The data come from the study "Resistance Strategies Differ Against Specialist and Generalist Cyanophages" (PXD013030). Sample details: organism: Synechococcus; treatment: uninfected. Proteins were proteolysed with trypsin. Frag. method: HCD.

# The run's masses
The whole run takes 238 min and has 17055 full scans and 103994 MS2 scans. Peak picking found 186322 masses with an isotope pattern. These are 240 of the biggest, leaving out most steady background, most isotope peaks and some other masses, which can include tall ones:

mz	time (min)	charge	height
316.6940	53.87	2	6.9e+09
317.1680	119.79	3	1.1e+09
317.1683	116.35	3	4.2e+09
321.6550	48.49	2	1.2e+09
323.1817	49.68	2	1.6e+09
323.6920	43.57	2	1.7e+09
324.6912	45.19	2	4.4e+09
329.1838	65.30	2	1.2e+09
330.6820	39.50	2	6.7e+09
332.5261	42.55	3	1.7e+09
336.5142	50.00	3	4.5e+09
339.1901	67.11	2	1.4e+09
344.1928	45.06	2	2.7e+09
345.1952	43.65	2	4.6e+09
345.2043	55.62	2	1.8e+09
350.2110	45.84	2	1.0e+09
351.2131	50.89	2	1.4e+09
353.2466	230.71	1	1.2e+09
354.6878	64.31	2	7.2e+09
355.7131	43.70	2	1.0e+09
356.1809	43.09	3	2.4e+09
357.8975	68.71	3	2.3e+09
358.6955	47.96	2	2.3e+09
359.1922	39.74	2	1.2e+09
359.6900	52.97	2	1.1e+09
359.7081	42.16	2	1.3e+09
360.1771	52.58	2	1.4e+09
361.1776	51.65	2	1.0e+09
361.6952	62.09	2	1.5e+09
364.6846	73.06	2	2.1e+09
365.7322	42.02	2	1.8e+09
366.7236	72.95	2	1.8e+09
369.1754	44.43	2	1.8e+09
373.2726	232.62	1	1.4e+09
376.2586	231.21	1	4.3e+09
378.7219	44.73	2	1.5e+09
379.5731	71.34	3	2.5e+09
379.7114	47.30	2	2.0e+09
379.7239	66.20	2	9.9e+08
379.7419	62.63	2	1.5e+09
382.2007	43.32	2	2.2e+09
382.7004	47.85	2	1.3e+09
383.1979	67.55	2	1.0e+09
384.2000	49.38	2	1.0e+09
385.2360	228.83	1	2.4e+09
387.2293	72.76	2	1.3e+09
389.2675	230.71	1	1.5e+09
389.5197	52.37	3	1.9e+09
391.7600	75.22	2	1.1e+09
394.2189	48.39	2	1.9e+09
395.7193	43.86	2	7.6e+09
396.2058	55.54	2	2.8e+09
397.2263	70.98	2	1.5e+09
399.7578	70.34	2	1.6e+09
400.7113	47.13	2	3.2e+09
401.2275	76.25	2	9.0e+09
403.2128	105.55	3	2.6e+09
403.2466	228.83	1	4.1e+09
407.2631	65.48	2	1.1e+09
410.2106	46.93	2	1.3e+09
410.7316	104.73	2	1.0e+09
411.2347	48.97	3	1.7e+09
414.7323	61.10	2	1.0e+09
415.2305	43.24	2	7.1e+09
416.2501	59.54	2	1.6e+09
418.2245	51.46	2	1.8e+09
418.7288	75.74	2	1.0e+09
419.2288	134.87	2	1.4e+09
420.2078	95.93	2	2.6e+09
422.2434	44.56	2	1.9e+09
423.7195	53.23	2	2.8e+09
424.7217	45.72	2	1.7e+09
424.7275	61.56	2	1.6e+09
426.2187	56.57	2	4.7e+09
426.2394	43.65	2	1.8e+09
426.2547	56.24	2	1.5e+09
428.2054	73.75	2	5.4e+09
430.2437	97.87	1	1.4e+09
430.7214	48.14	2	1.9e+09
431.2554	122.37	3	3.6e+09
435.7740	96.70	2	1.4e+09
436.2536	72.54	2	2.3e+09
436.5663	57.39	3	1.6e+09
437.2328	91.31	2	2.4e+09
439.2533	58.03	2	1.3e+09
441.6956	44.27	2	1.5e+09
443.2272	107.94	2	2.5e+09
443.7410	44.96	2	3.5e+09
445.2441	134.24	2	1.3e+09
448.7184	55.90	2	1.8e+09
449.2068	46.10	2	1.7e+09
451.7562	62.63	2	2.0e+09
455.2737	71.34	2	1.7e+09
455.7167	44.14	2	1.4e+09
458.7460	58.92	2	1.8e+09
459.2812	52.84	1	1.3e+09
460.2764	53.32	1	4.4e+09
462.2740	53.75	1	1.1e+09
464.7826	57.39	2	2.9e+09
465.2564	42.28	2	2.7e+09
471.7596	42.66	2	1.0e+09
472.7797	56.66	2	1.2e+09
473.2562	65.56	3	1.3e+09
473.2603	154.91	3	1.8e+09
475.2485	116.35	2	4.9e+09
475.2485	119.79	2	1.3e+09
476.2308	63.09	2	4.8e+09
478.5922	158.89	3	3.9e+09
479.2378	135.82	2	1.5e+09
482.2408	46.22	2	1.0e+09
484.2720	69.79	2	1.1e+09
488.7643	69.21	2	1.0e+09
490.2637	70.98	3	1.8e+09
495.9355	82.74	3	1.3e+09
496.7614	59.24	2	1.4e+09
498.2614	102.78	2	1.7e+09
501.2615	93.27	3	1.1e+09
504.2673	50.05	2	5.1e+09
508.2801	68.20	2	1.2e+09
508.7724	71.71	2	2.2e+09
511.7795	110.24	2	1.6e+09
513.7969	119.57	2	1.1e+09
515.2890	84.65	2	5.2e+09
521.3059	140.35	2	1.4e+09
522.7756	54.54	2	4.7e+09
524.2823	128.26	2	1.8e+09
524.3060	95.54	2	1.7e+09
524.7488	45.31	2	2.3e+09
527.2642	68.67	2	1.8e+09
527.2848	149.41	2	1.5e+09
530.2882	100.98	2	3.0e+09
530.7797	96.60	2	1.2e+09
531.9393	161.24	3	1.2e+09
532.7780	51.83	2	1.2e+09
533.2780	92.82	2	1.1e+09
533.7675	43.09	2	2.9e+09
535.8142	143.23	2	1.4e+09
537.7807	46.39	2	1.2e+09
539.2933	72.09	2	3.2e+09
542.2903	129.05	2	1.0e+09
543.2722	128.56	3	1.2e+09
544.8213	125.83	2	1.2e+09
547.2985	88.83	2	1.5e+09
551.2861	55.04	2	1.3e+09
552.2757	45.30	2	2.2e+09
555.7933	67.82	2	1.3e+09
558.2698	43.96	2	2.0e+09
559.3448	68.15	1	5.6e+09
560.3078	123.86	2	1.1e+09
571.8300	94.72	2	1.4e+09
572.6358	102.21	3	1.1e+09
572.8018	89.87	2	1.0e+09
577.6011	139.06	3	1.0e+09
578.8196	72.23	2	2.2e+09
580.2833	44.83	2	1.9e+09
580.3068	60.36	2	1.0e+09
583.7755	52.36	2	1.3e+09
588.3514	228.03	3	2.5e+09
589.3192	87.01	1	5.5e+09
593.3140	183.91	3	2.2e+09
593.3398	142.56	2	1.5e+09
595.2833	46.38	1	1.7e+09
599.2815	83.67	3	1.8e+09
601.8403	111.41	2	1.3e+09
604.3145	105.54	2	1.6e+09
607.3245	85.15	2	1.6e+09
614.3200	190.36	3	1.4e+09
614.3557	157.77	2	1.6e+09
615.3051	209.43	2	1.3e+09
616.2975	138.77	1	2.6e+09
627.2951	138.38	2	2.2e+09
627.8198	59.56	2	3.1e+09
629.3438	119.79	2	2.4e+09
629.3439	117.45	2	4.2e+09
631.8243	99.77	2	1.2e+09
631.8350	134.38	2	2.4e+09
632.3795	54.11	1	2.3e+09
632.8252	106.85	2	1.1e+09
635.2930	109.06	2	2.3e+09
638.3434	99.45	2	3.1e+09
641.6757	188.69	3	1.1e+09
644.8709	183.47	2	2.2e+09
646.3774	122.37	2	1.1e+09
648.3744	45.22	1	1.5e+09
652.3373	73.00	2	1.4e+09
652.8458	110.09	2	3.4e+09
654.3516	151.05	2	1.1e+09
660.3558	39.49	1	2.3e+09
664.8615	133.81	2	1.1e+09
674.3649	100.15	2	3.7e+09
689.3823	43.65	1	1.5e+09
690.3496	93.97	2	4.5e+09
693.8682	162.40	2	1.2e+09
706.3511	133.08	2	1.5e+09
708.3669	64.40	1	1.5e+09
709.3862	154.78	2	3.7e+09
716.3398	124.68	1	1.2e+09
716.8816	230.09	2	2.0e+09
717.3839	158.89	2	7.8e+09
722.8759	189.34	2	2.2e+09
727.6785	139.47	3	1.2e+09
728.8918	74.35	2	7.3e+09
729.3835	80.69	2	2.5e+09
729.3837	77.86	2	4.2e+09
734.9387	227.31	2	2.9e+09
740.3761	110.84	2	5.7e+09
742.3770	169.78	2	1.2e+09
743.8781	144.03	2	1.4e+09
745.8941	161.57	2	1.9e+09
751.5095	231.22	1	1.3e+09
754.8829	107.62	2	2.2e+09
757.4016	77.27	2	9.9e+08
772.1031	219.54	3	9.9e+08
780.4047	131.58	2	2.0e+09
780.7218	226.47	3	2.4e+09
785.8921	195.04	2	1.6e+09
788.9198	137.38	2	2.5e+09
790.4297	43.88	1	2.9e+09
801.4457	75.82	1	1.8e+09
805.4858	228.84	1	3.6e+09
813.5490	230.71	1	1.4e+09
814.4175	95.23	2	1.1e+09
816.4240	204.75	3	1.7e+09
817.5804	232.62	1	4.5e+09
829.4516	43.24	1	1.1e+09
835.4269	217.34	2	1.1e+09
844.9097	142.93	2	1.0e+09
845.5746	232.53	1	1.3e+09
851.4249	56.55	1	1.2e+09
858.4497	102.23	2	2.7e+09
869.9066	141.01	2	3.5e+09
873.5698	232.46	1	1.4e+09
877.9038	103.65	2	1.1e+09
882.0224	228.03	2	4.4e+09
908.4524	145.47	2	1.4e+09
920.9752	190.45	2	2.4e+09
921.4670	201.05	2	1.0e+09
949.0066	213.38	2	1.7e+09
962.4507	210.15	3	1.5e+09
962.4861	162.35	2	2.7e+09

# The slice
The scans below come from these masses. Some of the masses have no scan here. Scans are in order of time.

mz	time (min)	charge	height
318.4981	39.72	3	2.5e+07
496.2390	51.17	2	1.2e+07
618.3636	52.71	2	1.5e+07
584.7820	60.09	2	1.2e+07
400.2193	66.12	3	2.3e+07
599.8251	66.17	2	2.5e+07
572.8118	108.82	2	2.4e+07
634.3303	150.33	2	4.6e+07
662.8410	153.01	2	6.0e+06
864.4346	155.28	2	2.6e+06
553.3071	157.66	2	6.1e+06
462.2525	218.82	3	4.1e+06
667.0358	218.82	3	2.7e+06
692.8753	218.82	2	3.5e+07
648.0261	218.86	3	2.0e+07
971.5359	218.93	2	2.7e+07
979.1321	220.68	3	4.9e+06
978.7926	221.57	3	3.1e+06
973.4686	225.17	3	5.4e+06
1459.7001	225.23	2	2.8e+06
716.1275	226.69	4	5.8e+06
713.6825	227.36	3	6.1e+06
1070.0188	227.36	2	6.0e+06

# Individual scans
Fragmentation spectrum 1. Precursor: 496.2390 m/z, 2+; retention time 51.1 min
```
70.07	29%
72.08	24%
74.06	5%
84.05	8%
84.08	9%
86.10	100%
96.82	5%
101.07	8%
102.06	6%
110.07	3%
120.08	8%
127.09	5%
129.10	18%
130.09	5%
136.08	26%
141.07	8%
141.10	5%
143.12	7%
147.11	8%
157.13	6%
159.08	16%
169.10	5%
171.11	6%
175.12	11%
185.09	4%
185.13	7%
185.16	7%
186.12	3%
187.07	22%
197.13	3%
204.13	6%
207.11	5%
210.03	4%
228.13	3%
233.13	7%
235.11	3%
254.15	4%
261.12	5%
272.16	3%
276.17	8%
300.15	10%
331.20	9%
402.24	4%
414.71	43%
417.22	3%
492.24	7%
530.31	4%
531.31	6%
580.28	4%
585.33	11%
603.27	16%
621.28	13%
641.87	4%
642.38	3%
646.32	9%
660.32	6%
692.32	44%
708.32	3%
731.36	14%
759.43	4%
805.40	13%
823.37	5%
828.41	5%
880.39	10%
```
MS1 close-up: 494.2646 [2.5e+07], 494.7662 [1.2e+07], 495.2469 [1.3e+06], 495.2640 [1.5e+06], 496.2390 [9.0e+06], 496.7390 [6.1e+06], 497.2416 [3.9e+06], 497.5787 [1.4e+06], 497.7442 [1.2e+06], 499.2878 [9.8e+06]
Candidates:
1. YPAEEAPSK (confidence 0.99)
Fragment ions:
- 70.07: imm(P)
- 84.05: imm(E-H2O)
- 84.08: imm(K-NH3)
- 102.06: imm(E)
- 129.10: y1-H2O+
- 130.09: y1-NH3+
- 136.08: imm(Y)
- 147.11: y1+
- 233.13: a2+
- 261.12: b2+
- 331.20: y3+
- 402.24: y4+
- 414.71: y8++
- 660.32: y6+
- 731.36: y7+
- 828.41: y8+

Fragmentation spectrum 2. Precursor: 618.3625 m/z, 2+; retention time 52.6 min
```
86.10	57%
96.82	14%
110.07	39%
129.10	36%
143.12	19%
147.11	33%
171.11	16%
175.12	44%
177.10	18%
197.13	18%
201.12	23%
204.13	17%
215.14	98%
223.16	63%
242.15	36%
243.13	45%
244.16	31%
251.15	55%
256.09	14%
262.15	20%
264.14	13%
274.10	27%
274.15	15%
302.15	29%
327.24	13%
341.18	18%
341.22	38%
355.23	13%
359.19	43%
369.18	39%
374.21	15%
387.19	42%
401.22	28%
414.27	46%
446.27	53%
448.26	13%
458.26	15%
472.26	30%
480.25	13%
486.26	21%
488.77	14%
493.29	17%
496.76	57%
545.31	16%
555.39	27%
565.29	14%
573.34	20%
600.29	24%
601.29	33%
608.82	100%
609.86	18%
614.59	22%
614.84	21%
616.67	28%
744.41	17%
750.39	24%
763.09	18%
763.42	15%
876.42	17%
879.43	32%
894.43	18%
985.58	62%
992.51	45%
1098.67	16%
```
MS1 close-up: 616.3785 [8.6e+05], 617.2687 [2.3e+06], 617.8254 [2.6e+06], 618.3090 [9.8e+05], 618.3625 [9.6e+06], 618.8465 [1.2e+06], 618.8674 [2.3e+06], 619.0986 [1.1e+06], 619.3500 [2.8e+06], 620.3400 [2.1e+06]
Candidates:
1. HITVRPGNTLK (confidence 0.90)
Fragment ions:
- 86.10: imm(L/I)
- 110.07: imm(H)
- 129.10: y1-H2O+
- 147.11: y1+
- 223.16: a2+
- 251.15: b2+
- 458.26: y4-NH3+
- 488.77: b9++
- 493.29: y9++
- 545.31: b10++
- 744.41: b7-NH3+
- 985.58: y9+
- 1098.67: y10+

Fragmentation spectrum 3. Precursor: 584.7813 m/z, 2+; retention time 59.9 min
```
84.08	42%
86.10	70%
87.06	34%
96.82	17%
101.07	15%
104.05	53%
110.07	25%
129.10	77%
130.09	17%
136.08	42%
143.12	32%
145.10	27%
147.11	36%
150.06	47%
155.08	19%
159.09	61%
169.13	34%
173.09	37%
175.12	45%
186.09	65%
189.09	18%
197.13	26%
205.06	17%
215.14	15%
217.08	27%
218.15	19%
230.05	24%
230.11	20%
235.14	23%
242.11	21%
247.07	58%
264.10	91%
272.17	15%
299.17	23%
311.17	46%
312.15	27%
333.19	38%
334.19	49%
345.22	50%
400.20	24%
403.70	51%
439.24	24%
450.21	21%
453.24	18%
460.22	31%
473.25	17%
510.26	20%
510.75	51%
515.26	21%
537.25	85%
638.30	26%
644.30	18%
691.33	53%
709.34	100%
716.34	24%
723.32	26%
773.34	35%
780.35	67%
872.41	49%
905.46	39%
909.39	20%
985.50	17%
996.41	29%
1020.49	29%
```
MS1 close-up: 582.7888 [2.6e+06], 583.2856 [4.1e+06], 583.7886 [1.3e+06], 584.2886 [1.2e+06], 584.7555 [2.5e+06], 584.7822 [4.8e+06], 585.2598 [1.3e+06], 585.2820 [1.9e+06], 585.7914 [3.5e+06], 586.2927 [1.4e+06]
Candidates:
1. VYHHTAPVNM (confidence 0.99)
Fragment ions:
- 87.06: imm(N)
- 104.05: imm(M)
- 110.07: imm(H)
- 136.08: imm(Y)
- 150.06: y1+
- 235.14: a2+
- 247.07: y2-NH3+
- 264.10: y2+
- 311.17: internal PVN
- 400.20: b3+
- 403.70: b7++
- 453.24: b8++
- 460.22: y4+
- 510.26: b9++
- 638.30: b5+
- 691.33: b6-H2O+
- 709.34: b6+
- 905.46: b8+

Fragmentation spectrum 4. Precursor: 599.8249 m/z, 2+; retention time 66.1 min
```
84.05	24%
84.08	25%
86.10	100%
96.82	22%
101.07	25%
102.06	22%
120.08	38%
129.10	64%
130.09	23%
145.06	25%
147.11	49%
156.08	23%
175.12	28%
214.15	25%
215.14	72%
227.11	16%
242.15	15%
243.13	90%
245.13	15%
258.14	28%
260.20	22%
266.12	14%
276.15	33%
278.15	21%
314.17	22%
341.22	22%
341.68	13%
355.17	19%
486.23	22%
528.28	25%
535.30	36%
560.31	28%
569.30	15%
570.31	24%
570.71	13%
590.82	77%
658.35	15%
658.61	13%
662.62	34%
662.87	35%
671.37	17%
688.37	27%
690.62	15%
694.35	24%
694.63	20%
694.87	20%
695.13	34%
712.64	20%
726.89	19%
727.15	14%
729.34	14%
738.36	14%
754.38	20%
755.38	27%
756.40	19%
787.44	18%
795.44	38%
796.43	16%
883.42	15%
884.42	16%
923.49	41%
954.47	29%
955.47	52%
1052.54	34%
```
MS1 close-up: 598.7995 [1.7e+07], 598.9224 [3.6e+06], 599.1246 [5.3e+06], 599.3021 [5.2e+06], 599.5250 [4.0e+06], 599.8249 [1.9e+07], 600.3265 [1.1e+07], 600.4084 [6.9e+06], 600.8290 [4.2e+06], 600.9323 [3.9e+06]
Candidates:
1. ERLEGPLQEK (confidence 0.99)
Fragment ions:
- 84.05: imm(E-H2O)
- 84.08: imm(K-NH3)
- 86.10: imm(L/I)
- 101.07: imm(Q)
- 102.06: a1+
- 129.10: y1-H2O+
- 130.09: y1-NH3+
- 147.11: y1+
- 258.14: y2-H2O+
- 276.15: y2+
- 341.68: b6++
- 528.28: b4+
- 535.30: y9++
- 590.82: precursor-H2O++
- 671.37: y6+
- 795.44: b7+
- 923.49: b8+
- 1052.54: b9+

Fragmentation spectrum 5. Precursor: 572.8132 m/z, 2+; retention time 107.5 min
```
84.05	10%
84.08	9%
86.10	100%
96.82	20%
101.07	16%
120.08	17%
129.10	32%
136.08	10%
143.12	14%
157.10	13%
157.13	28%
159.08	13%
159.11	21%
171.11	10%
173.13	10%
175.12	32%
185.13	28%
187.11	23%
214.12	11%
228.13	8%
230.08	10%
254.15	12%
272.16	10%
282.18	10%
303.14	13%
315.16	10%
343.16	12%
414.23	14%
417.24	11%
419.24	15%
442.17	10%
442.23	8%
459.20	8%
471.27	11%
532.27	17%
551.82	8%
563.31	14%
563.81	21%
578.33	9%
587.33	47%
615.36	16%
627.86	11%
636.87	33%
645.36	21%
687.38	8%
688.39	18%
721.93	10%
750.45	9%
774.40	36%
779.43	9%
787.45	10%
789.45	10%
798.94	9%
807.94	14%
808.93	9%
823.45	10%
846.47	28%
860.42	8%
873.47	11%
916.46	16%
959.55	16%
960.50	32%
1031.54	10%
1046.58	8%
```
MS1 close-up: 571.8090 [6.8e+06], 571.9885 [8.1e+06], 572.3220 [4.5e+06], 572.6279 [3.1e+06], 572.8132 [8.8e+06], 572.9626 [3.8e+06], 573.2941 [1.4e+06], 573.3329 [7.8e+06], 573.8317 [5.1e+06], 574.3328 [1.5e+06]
Candidates:
1. LASVEIVEER (confidence 0.99)
Fragment ions:
- 84.05: imm(E-H2O)
- 86.10: imm(L/I)
- 157.13: a2+
- 175.12: y1+
- 185.13: b2+
- 254.15: b3-H2O+
- 272.16: b3+
- 532.27: y4+
- 563.81: precursor-H2O++
- 645.36: y5+
- 774.40: y6+
- 823.45: b8-H2O+
- 873.47: y7+
- 960.50: y8+
- 1031.54: y9+

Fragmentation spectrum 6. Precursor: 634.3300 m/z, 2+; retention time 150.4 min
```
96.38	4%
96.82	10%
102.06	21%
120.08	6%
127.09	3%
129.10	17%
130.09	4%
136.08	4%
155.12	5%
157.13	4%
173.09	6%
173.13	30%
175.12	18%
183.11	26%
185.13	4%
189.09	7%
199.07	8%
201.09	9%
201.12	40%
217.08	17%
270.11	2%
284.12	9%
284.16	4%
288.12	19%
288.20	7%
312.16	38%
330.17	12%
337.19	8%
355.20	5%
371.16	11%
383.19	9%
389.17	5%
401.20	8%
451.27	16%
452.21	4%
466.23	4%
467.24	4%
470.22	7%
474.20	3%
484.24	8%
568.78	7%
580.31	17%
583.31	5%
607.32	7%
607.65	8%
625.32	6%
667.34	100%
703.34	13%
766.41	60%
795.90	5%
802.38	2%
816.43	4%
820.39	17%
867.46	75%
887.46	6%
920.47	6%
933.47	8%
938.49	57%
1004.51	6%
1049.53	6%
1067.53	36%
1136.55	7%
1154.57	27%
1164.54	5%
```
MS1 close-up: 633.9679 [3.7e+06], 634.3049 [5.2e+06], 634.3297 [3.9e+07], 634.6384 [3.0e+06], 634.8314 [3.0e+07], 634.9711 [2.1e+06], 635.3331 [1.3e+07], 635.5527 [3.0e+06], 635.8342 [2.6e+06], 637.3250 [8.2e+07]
Candidates:
1. LSEATVSEYLR (confidence 0.99)
Fragment ions:
- 102.06: imm(E)
- 136.08: imm(Y)
- 173.09: internal AT
- 173.13: a2+
- 175.12: y1+
- 183.11: b2-H2O+
- 189.09: internal SE-CO
- 199.07: internal SE-H2O
- 201.09: internal EA
- 201.12: b2+
- 217.08: internal SE
- 270.11: internal SEA-H2O
- 288.12: internal SEA
- 288.20: y2+
- 312.16: b3-H2O+
- 330.17: b3+
- 383.19: b4-H2O+
- 389.17: internal SEAT
- 401.20: b4+
- 451.27: y3+
- 484.24: b5-H2O+
- 568.78: y10-H2O++
- 580.31: y4+
- 583.31: b6-H2O+
- 625.32: precursor-H2O++
- 667.34: y5+
- 766.41: y6+
- 867.46: y7+
- 938.49: y8+
- 1049.53: y9-H2O+
- 1067.53: y9+
- 1136.55: y10-H2O+
- 1154.57: y10+

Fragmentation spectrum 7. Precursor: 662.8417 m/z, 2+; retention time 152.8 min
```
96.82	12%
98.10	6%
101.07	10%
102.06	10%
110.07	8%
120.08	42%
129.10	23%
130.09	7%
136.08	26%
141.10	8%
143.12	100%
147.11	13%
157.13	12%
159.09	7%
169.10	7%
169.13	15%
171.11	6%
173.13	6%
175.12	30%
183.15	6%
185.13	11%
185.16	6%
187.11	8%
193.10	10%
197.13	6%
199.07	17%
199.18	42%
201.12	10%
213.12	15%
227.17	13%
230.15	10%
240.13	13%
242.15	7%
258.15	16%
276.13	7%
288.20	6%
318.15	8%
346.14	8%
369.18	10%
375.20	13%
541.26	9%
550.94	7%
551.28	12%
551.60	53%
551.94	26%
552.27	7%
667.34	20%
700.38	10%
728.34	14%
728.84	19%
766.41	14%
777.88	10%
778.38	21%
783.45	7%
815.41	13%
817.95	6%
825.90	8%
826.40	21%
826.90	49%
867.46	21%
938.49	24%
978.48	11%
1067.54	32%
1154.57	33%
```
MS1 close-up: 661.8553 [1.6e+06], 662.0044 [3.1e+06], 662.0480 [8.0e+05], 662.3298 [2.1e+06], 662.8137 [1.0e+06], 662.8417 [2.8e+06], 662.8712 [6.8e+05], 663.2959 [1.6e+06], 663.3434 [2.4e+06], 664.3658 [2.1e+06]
Against scan 6, this peptide measures about 57.02 Da heavier. The peaks in common include scan 6's y1+, y2+, y5+, y6+, y7+, y8+, y9+ and y10+. Shifted by that mass: that scan's b2+ to 258.15.
Candidates:
1. [+57.0215]-LSEATVSEYLR (confidence 0.85)
Fragment ions:
- 102.06: imm(E)
- 136.08: imm(Y)
- 143.12: a1+
- 171.11: b1+
- 175.12: y1+
- 230.15: a2+
- 240.13: b2-H2O+
- 258.15: b2+
- 288.20: y2+
- 369.18: b3-H2O+
- 541.26: b5-H2O+
- 667.34: y5+
- 766.41: y6+
- 867.46: y7+
- 938.49: y8+
- 1067.54: y9+
- 1154.57: y10+

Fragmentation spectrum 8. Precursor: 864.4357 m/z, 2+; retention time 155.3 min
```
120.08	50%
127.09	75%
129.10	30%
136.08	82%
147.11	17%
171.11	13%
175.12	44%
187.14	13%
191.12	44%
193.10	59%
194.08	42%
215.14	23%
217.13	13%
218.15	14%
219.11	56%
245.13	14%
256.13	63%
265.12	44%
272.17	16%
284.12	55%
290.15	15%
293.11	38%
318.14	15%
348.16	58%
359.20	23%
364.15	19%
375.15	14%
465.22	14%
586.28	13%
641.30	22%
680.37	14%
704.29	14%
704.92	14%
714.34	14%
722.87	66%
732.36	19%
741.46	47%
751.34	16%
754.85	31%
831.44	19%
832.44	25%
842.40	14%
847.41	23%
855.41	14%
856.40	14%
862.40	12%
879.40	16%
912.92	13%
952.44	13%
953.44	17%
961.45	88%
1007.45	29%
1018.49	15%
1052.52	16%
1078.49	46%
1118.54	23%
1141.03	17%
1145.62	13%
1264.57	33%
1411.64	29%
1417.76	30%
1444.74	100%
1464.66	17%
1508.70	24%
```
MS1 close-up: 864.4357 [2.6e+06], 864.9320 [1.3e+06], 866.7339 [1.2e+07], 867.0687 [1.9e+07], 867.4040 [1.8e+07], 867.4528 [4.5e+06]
Candidates:
1. [+57.0215]-PEPSDQFEPGSVLIR (confidence 0.30)
2. PE[+57.0215]PSDQFEPGSVLIR (confidence 0.05)
Same sequence; the site is what is uncertain.
Fragment ions under the best match:
- 120.08: imm(F)
- 127.09: a1+
- 175.12: y1+
- 256.13: a2+
- 284.12: b2+
- 704.29: internal PSDQFE
- 722.87: y13++
- 741.46: y7+
- 1444.74: y13+

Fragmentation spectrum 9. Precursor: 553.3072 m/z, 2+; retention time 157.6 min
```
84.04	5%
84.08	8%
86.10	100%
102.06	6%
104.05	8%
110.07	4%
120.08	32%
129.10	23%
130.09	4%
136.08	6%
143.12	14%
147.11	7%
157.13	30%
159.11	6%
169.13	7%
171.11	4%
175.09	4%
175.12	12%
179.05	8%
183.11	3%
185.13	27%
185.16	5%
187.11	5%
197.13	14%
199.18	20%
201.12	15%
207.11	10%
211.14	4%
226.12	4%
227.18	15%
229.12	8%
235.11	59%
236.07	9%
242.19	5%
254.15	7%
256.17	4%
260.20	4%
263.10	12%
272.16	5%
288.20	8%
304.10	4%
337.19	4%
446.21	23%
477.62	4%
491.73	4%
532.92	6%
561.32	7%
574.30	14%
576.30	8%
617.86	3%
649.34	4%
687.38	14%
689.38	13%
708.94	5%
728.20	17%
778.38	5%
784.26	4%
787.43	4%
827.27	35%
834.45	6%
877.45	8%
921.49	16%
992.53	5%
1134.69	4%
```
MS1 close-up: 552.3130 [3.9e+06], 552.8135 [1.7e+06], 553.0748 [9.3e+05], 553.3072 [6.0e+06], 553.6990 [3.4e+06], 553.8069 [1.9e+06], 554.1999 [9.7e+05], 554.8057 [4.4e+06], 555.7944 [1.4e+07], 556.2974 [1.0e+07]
Candidates:
1. LASFLKPLGC[+57.0215] (confidence 0.99)
Fragment ions:
- 84.08: imm(K-NH3)
- 86.10: imm(L/I)
- 120.08: imm(F)
- 157.13: a2+
- 179.05: y1+
- 185.13: b2+
- 236.07: y2+
- 254.15: b3-H2O+
- 272.16: b3+
- 446.21: y4+
- 574.30: y5+
- 687.38: y6+
- 834.45: y7+
- 921.49: y8+
- 992.53: y9+

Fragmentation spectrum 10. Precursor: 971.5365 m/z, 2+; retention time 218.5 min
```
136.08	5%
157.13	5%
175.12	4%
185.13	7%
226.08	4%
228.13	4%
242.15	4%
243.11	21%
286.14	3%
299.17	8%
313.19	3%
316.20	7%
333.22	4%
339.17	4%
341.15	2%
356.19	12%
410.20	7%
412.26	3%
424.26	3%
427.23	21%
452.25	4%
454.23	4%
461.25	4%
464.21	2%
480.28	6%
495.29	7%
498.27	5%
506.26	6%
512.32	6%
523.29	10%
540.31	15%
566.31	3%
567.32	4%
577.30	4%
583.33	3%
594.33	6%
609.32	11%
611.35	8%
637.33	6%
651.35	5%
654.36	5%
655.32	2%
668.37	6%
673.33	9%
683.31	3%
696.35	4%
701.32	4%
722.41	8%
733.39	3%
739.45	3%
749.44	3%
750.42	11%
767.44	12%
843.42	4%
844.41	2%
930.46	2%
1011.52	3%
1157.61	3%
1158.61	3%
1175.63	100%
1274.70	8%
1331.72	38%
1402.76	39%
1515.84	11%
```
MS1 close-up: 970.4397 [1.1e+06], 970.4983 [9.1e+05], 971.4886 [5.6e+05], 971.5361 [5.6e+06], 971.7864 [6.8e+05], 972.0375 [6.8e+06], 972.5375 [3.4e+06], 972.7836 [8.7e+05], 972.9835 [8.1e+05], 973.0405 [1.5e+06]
Candidates:
1. ALNQLAGVPNELIEFSVK (confidence 0.99)
Fragment ions:
- 157.13: a2+
- 185.13: b2+
- 228.13: internal LN
- 242.15: internal QL
- 243.11: internal NQ
- 299.17: b3+
- 313.19: internal QLA
- 333.22: y3+
- 341.15: internal PNE
- 356.19: internal LNQ
- 410.20: b4-NH3+
- 427.23: b4+
- 454.23: internal PNEL
- 480.28: y4+
- 512.32: a5+
- 523.29: b5-NH3+
- 540.31: b5+
- 567.32: internal PNELI
- 594.33: b6-NH3+
- 609.32: y5+
- 611.35: b6+
- 651.35: b7-NH3+
- 668.37: b7+
- 696.35: internal PNELIE
- 749.44: b8-H2O+
- 750.42: b8-NH3+
- 767.44: b8+
- 1157.61: y10-H2O+
- 1158.61: y10-NH3+
- 1175.63: y10+
- 1274.70: y11+
- 1331.72: y12+
- 1402.76: y13+
- 1515.84: y14+

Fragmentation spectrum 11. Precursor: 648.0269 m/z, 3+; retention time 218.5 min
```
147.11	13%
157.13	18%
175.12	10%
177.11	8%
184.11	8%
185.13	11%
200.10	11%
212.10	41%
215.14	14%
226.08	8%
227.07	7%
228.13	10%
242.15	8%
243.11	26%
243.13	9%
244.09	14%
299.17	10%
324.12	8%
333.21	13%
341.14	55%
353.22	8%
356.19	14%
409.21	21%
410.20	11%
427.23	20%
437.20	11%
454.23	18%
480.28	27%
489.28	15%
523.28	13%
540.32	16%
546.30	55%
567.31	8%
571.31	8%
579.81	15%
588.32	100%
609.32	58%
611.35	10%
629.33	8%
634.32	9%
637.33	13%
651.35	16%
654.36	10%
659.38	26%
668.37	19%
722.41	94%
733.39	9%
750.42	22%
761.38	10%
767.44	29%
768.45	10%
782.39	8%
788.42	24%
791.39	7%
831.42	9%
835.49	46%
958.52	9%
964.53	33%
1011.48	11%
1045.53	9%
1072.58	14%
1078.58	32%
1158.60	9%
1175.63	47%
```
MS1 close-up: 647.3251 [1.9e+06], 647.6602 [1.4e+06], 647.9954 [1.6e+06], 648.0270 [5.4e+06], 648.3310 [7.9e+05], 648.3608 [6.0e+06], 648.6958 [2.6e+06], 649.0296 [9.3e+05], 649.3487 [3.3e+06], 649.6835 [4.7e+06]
Same neutral mass as scan 10, at another charge and at about the same time. Recurring here: scan 10's b5+, b6+, b7+, b8+, y3+, y4+, y5+ and y10+.
Candidates:
1. ALNQLAGVPNELIEFSVK (confidence 0.99)
Fragment ions:
- 147.11: y1+
- 157.13: a2+
- 184.11: internal PN-CO
- 185.13: b2+
- 212.10: internal PN
- 215.14: internal EL-CO
- 226.08: internal NE-H2O
- 228.13: internal LN
- 242.15: internal QL
- 243.11: internal NQ
- 243.13: internal EL
- 244.09: internal NE
- 299.17: b3+
- 333.21: y3+
- 341.14: internal PNE
- 356.19: internal LNQ
- 410.20: b4-NH3+
- 427.23: b4+
- 454.23: internal PNEL
- 480.28: y4+
- 523.28: b5-NH3+
- 540.32: b5+
- 567.31: internal PNELI
- 579.81: y10-NH3++
- 588.32: y10++
- 609.32: y5+
- 611.35: b6+
- 651.35: b7-NH3+
- 668.37: b7+
- 722.41: y6+
- 750.42: b8-NH3+
- 767.44: b8+
- 835.49: y7+
- 964.53: y8+
- 1078.58: y9+
- 1158.60: y10-NH3+
- 1175.63: y10+

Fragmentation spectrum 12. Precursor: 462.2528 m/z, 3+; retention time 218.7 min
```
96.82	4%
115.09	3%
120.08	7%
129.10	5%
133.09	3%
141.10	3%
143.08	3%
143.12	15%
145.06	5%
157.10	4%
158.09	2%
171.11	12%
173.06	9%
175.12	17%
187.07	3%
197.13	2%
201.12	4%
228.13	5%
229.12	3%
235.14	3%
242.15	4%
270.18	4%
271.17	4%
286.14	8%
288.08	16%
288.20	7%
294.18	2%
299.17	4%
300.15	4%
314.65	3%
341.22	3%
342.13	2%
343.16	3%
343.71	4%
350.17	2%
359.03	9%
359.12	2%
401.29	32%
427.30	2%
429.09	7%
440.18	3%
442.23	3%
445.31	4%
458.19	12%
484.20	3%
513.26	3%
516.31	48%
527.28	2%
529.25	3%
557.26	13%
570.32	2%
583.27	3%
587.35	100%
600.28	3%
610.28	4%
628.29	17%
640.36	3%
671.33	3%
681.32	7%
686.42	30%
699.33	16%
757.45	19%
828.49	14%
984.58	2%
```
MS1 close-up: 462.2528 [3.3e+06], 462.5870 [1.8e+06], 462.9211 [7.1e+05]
Candidates:
1. DGDLGVAAVADLLR (confidence 0.99)
Fragment ions:
- 115.09: internal AA-CO
- 129.10: internal GV-CO
- 143.08: internal AA
- 143.12: internal LG-CO
- 145.06: a2+
- 157.10: internal GV
- 158.09: y1-NH3+
- 171.11: internal LG
- 173.06: b2+
- 175.12: y1+
- 187.07: internal AD
- 201.12: internal DL-CO
- 228.13: internal GVA
- 229.12: internal DL
- 242.15: internal VAA
- 270.18: internal LGV
- 271.17: y2-NH3+
- 286.14: internal GDL
- 288.08: b3+
- 288.20: y2+
- 294.18: y5++
- 299.17: internal GVAA
- 300.15: internal ADL
- 341.22: internal LGVA
- 343.16: internal GDLG
- 343.71: y6++
- 401.29: y3+
- 440.18: b5-H2O+
- 458.19: b5+
- 516.31: y4+
- 557.26: b6+
- 570.32: y5-NH3+
- 587.35: y5+
- 610.28: b7-H2O+
- 628.29: b7+
- 671.33: a8+
- 681.32: b8-H2O+
- 686.42: y6+
- 699.33: b8+
- 757.45: y7+
- 828.49: y8+
- 984.58: y10+

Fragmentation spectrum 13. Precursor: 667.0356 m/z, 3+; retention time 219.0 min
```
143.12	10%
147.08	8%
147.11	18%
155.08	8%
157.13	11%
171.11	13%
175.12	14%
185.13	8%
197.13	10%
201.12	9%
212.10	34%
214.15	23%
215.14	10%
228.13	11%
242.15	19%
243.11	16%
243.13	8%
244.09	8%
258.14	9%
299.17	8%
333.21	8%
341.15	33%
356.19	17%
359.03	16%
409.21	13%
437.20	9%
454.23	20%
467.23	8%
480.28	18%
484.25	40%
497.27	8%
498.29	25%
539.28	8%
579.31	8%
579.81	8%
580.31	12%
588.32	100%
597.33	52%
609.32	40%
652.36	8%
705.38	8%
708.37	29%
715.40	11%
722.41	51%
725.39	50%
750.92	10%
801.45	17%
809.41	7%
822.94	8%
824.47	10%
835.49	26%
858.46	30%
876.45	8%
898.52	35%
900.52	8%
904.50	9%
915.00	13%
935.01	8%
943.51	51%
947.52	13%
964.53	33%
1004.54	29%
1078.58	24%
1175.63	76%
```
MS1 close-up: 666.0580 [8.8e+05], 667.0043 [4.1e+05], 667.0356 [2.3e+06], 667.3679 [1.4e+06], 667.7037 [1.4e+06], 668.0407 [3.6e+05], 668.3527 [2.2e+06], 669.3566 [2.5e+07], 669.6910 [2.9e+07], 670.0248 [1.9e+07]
Against scan 11, the neutral mass is about 57.03 Da heavier. The peaks in common include that scan's y4+, y5+, y6+, y7+, y8+, y9+, y10+ and y10++. Moved by the same mass: scan 11's b2+ to 242.15, b3+ to 356.19, b4+ to 484.25, b5+ to 597.33, b7+ to 725.39.
Candidates:
1. [+57.0215]-ALNQLAGVPNELIEFSVK (confidence 0.70)
Fragment ions:
- 147.11: y1+
- 157.13: internal LA-CO
- 185.13: internal LA
- 197.13: internal VP
- 212.10: internal PN
- 214.15: a2+
- 215.14: internal EL-CO
- 228.13: internal LN
- 242.15: b2+
- 243.11: internal NQ
- 243.13: internal EL
- 244.09: internal NE
- 333.21: y3+
- 341.15: internal PNE
- 356.19: b3+
- 454.23: internal PNEL
- 467.23: b4-NH3+
- 480.28: y4+
- 484.25: b4+
- 579.31: y10-H2O++
- 579.81: y10-H2O++ iso1
- 580.31: b5-NH3+
- 588.32: y10++
- 597.33: b5+
- 609.32: y5+
- 705.38: y6-NH3+
- 708.37: b7-NH3+
- 722.41: y6+
- 725.39: b7+
- 824.47: b8+
- 835.49: y7+
- 964.53: y8+
- 1078.58: y9+
- 1175.63: y10+

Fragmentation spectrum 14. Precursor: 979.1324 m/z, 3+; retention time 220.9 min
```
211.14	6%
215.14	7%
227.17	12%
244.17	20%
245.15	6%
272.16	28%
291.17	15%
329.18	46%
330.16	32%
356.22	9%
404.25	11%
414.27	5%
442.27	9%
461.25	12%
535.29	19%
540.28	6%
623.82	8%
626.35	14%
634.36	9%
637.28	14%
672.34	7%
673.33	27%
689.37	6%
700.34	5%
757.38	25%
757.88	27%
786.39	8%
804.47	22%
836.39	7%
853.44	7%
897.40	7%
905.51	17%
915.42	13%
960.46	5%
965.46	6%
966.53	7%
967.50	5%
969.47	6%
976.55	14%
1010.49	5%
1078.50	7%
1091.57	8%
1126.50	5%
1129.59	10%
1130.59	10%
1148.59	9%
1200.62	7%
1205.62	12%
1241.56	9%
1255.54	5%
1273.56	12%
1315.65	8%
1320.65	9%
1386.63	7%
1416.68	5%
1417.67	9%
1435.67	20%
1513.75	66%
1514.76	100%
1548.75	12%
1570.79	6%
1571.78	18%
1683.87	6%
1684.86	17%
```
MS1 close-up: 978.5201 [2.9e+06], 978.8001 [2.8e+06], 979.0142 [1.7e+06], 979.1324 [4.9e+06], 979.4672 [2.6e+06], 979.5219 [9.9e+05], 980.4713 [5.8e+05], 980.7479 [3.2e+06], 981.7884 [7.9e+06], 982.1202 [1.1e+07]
Candidates:
1. ILEWGDGGSPNM[+15.9949]ILDDGGDATGLVMLGSK isolated at M+1 (confidence 0.95)
Fragment ions:
- 227.17: b2+
- 272.16: internal TGL
- 291.17: y3+
- 356.22: b3+
- 404.25: y4+
- 535.29: y5+
- 634.36: y6+
- 804.47: y8+
- 897.40: b9-H2O+
- 905.51: y9+
- 915.42: b9+
- 976.55: y10+
- 1010.49: y20++
- 1091.57: y11+
- 1130.59: y12-H2O+
- 1148.59: y12+
- 1205.62: y13+
- 1255.54: b12-H2O+
- 1273.56: b12+
- 1320.65: y14+
- 1386.63: b13+
- 1417.67: y15-H2O+
- 1435.67: y15+
- 1548.75: y16+

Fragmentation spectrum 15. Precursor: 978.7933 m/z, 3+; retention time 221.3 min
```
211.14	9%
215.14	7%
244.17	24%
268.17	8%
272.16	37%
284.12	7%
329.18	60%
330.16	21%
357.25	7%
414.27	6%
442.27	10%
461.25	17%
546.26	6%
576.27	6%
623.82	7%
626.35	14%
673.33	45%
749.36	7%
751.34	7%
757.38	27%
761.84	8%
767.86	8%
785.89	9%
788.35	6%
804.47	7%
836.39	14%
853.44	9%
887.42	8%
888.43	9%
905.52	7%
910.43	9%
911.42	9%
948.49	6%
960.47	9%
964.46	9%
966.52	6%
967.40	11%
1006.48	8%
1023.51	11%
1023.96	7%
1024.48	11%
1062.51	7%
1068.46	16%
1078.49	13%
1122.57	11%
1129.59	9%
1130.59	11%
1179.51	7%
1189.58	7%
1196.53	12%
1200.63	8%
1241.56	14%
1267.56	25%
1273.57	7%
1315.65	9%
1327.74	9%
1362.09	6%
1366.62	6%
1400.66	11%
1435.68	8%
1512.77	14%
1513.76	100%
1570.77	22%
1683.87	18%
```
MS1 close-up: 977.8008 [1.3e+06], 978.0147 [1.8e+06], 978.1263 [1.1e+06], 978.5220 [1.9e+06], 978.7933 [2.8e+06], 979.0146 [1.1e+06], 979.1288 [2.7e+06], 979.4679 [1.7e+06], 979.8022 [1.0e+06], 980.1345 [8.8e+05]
Candidates:
1. ILEWGDGGSPNM[+15.9949]ILDDGGDATGLVMLGSK (confidence 0.60)
Fragment ions:
- 804.47: y8+
- 905.52: y9+
- 1130.59: y12-H2O+
- 1273.57: b12+
- 1435.68: y15+

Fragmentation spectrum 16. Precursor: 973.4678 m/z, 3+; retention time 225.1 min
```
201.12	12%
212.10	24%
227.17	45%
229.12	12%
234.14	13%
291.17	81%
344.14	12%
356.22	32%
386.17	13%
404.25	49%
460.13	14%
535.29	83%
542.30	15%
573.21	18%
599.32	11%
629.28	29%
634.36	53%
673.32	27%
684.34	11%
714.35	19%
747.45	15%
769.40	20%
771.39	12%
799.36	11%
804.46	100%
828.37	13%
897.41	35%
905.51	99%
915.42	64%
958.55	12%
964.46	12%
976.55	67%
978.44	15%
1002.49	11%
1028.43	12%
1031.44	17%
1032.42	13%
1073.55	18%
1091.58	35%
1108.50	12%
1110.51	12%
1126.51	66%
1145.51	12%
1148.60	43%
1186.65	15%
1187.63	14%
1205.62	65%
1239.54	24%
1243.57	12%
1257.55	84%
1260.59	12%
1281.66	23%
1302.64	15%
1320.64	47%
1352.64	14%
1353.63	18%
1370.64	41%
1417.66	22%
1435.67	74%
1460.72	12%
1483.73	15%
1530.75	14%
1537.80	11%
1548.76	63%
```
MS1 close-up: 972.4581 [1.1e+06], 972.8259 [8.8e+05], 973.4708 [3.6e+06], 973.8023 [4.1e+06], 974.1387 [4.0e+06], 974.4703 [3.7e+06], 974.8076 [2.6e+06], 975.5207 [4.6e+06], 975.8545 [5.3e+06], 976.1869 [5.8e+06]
Candidates:
1. ILEWGDGGSPNMILDDGGDATGLVMLGSK (confidence 0.99)
Fragment ions:
- 212.10: internal PN
- 227.17: b2+
- 234.14: y2+
- 291.17: y3+
- 356.22: b3+
- 404.25: y4+
- 535.29: y5+
- 542.30: b4+
- 599.32: b5+
- 634.36: y6+
- 684.34: internal PNMILD
- 714.35: b6+
- 747.45: y7+
- 804.46: y8+
- 897.41: b9-H2O+
- 905.51: y9+
- 915.42: b9+
- 958.55: y10-H2O+
- 976.55: y10+
- 1002.49: y20++
- 1073.55: y11-H2O+
- 1091.58: y11+
- 1108.50: b11-H2O+
- 1126.51: b11+
- 1148.60: y12+
- 1205.62: y13+
- 1239.54: b12-H2O+
- 1257.55: b12+
- 1302.64: y14-H2O+
- 1320.64: y14+
- 1352.64: b13-H2O+
- 1353.63: b13-H2O+ iso1
- 1370.64: b13+
- 1417.66: y15-H2O+
- 1435.67: y15+
- 1483.73: b14+
- 1530.75: y16-H2O+
- 1548.76: y16+

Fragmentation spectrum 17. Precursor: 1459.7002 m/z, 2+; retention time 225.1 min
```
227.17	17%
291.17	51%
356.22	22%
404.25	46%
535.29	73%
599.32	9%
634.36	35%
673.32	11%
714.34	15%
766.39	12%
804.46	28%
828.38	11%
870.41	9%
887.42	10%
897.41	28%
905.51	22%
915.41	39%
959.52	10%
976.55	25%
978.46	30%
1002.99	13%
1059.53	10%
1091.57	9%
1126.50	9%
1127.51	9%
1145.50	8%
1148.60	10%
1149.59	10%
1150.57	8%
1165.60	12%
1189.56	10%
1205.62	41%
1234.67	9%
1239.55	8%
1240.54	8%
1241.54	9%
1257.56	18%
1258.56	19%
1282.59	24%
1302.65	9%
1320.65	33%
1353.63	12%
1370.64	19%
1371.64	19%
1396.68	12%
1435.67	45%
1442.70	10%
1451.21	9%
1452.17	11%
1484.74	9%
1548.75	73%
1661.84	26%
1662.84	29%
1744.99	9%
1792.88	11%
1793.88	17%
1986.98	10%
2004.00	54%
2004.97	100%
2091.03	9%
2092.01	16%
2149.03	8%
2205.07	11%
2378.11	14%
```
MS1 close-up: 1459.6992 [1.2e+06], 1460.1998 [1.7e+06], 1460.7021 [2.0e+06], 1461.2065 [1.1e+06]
Same neutral mass as scan 16, in a different charge state and at about the same time. The peaks in common include scan 16's y9+, y10+, y11+, y12+, y13+, y14+, y15+ and y16+.
Candidates:
1. ILEWGDGGSPNMILDDGGDATGLVMLGSK (confidence 0.99)
Fragment ions:
- 227.17: b2+
- 291.17: y3+
- 356.22: b3+
- 404.25: y4+
- 535.29: y5+
- 599.32: b5+
- 634.36: y6+
- 714.34: b6+
- 804.46: y8+
- 828.38: b8+
- 887.42: a9+
- 897.41: b9-H2O+
- 905.51: y9+
- 915.41: b9+
- 959.52: y10-NH3+
- 976.55: y10+
- 1091.57: y11+
- 1148.60: y12+
- 1205.62: y13+
- 1239.55: b12-H2O+
- 1240.54: b12-NH3+
- 1241.54: b12-NH3+ iso1
- 1257.56: b12+
- 1258.56: b12+ iso1
- 1302.65: y14-H2O+
- 1320.65: y14+
- 1370.64: b13+
- 1371.64: b13+ iso1
- 1435.67: y15+
- 1548.75: y16+
- 1661.84: y17+
- 1662.84: y17+ iso1
- 1792.88: y18+
- 1793.88: y18+ iso1
- 2004.00: y20+
- 2091.03: y21+
- 2205.07: y23+

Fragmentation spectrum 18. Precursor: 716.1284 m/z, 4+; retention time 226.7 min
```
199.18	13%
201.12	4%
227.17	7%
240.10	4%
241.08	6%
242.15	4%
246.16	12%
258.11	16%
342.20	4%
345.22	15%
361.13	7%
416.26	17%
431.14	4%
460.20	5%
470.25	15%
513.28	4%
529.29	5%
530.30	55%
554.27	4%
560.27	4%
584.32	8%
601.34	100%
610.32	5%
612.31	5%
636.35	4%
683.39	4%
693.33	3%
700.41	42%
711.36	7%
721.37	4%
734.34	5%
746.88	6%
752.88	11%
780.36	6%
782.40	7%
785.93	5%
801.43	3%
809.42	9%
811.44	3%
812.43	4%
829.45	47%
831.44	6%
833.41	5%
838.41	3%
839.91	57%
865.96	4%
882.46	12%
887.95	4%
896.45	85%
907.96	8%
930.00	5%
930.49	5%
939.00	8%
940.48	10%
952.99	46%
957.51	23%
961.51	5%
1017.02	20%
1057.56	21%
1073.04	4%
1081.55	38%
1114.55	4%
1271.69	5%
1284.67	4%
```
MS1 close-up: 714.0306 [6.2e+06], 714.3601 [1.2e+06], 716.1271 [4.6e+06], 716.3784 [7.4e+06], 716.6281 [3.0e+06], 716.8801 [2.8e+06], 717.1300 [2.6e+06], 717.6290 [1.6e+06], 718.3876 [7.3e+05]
Candidates:
1. SSGEVLGAHIYGLHAADLIQEVANAVAR (confidence 0.99)
Fragment ions:
- 199.18: internal LI-CO
- 227.17: internal LI
- 240.10: internal QE-H2O
- 242.15: internal IQ
- 246.16: y2+
- 258.11: internal QE
- 342.20: internal EVL
- 345.22: y3+
- 361.13: b4+
- 416.26: y4+
- 460.20: b5+
- 470.25: y9-H2O++
- 513.28: y5-NH3+
- 530.30: y5+
- 560.27: b17+++
- 584.32: y6-NH3+
- 601.34: y6+
- 700.41: y7+
- 711.36: b14++
- 721.37: b21+++
- 746.88: b15++
- 782.40: b16++
- 801.43: y23+++
- 811.44: y8-H2O+
- 812.43: y8-NH3+
- 829.45: y8+
- 838.41: b9+
- 839.91: b17++
- 865.96: y17-NH3++
- 896.45: b18++
- 940.48: y9-NH3+
- 952.99: b19++
- 957.51: y9+
- 1017.02: b20++
- 1073.04: b21-NH3++
- 1081.55: b21++
- 1114.55: b11+
- 1284.67: b13+

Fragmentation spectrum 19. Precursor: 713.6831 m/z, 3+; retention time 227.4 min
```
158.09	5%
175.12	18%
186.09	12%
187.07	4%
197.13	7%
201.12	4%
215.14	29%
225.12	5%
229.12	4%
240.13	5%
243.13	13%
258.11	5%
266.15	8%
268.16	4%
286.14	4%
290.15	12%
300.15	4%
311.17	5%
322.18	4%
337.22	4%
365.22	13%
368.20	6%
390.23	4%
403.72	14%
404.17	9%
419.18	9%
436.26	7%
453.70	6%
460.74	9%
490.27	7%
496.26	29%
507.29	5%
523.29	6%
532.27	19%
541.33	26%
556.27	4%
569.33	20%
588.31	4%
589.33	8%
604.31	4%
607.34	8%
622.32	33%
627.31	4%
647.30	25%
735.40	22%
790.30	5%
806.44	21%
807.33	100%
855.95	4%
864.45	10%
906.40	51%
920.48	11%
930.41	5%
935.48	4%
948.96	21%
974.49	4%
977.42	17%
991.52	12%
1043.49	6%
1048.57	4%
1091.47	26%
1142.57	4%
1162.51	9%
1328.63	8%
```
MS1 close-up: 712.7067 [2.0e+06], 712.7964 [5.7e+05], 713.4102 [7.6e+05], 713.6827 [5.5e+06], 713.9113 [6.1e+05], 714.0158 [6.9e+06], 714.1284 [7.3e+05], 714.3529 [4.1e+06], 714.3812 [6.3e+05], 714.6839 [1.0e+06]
Candidates:
1. ELPPAVAADLANAVC[+57.0215]DLEDR (confidence 0.99)
Fragment ions:
- 158.09: y1-NH3+
- 175.12: y1+
- 186.09: internal AN
- 187.07: internal AD
- 201.12: internal DL-CO
- 215.14: a2+
- 225.12: b2-H2O+
- 229.12: internal DL
- 243.13: b2+
- 258.11: internal AAD
- 266.15: internal PPA
- 268.16: internal PAV
- 290.15: y2+
- 300.15: internal ADL
- 322.18: b3-H2O+
- 365.22: internal PPAV
- 404.17: y6++
- 419.18: y3+
- 436.26: internal PPAVA
- 453.70: y7++
- 490.27: b5-H2O+
- 507.29: internal PPAVAA
- 532.27: y4+
- 589.33: b6-H2O+
- 607.34: b6+
- 647.30: y5+
- 790.30: y6-NH3+
- 807.33: y6+
- 864.45: b9+
- 906.40: y7+
- 948.96: y18++
- 1048.57: b11+
- 1091.47: y9+
- 1162.51: y10+

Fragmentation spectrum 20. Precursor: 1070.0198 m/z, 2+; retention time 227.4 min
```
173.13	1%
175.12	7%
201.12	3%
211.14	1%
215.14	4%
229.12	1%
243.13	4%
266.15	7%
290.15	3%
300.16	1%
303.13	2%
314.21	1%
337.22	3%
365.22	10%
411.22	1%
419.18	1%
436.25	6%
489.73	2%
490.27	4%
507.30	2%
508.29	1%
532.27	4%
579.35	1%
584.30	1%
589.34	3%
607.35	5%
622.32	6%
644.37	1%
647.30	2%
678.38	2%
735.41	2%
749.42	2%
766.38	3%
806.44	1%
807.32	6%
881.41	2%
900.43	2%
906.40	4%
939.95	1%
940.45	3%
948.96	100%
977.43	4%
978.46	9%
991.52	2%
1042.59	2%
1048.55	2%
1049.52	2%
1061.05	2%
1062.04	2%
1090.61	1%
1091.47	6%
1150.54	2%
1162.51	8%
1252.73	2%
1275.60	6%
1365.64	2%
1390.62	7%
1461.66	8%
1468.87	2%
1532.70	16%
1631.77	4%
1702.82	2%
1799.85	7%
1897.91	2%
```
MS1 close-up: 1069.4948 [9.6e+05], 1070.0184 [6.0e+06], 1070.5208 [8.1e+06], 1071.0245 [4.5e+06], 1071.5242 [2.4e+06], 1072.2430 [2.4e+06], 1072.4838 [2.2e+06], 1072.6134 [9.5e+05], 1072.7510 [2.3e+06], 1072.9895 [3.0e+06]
Same neutral mass as scan 19, in a different charge state and at about the same time. Recurring here: that scan's y2+, y4+, y5+, y6+, y7+, y9+, y10+ and y18++.
Candidates:
1. ELPPAVAADLANAVC[+57.0215]DLEDR (confidence 0.99)
Fragment ions:
- 175.12: y1+
- 201.12: internal DL-CO
- 211.14: internal LP
- 215.14: a2+
- 229.12: internal DL
- 243.13: b2+
- 266.15: internal PPA
- 290.15: y2+
- 300.16: internal ADL
- 365.22: internal PPAV
- 436.25: internal PPAVA
- 490.27: b5-H2O+
- 532.27: y4+
- 589.34: b6-H2O+
- 607.35: b6+
- 647.30: y5+
- 678.38: b7+
- 749.42: b8+
- 807.32: y6+
- 900.43: y17++
- 906.40: y7+
- 939.95: y18-H2O++
- 940.45: y18-NH3++
- 948.96: y18++
- 977.43: y8+
- 1091.47: y9+
- 1162.51: y10+
- 1275.60: y11+
- 1390.62: y12+
- 1461.66: y13+
- 1532.70: y14+
- 1631.77: y15+
- 1702.82: y16+
- 1799.85: y17+

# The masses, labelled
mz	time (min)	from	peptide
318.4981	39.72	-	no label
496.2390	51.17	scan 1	YPAEEAPSK
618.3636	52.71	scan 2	HITVRPGNTLK
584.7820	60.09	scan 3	VYHHTAPVNM
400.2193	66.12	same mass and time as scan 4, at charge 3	ERLEGPLQEK
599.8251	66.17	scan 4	ERLEGPLQEK
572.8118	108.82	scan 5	LASVEIVEER
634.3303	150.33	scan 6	LSEATVSEYLR
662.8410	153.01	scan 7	[+57.0215]-LSEATVSEYLR
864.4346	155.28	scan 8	[+57.0215]-PEPSDQFEPGSVLIR (only a guess)
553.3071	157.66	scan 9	LASFLKPLGC[+57.0215]
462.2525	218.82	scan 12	DGDLGVAAVADLLR
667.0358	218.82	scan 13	[+57.0215]-ALNQLAGVPNELIEFSVK (uncertain)
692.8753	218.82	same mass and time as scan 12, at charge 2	DGDLGVAAVADLLR
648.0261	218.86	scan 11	ALNQLAGVPNELIEFSVK
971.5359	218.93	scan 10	ALNQLAGVPNELIEFSVK
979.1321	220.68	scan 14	ILEWGDGGSPNM[+15.9949]ILDDGGDATGLVMLGSK isolated at M+1
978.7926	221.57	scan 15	ILEWGDGGSPNM[+15.9949]ILDDGGDATGLVMLGSK (uncertain)
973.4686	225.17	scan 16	ILEWGDGGSPNMILDDGGDATGLVMLGSK
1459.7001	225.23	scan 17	ILEWGDGGSPNMILDDGGDATGLVMLGSK
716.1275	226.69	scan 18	SSGEVLGAHIYGLHAADLIQEVANAVAR
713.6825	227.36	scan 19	ELPPAVAADLANAVC[+57.0215]DLEDR
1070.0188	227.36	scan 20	ELPPAVAADLANAVC[+57.0215]DLEDR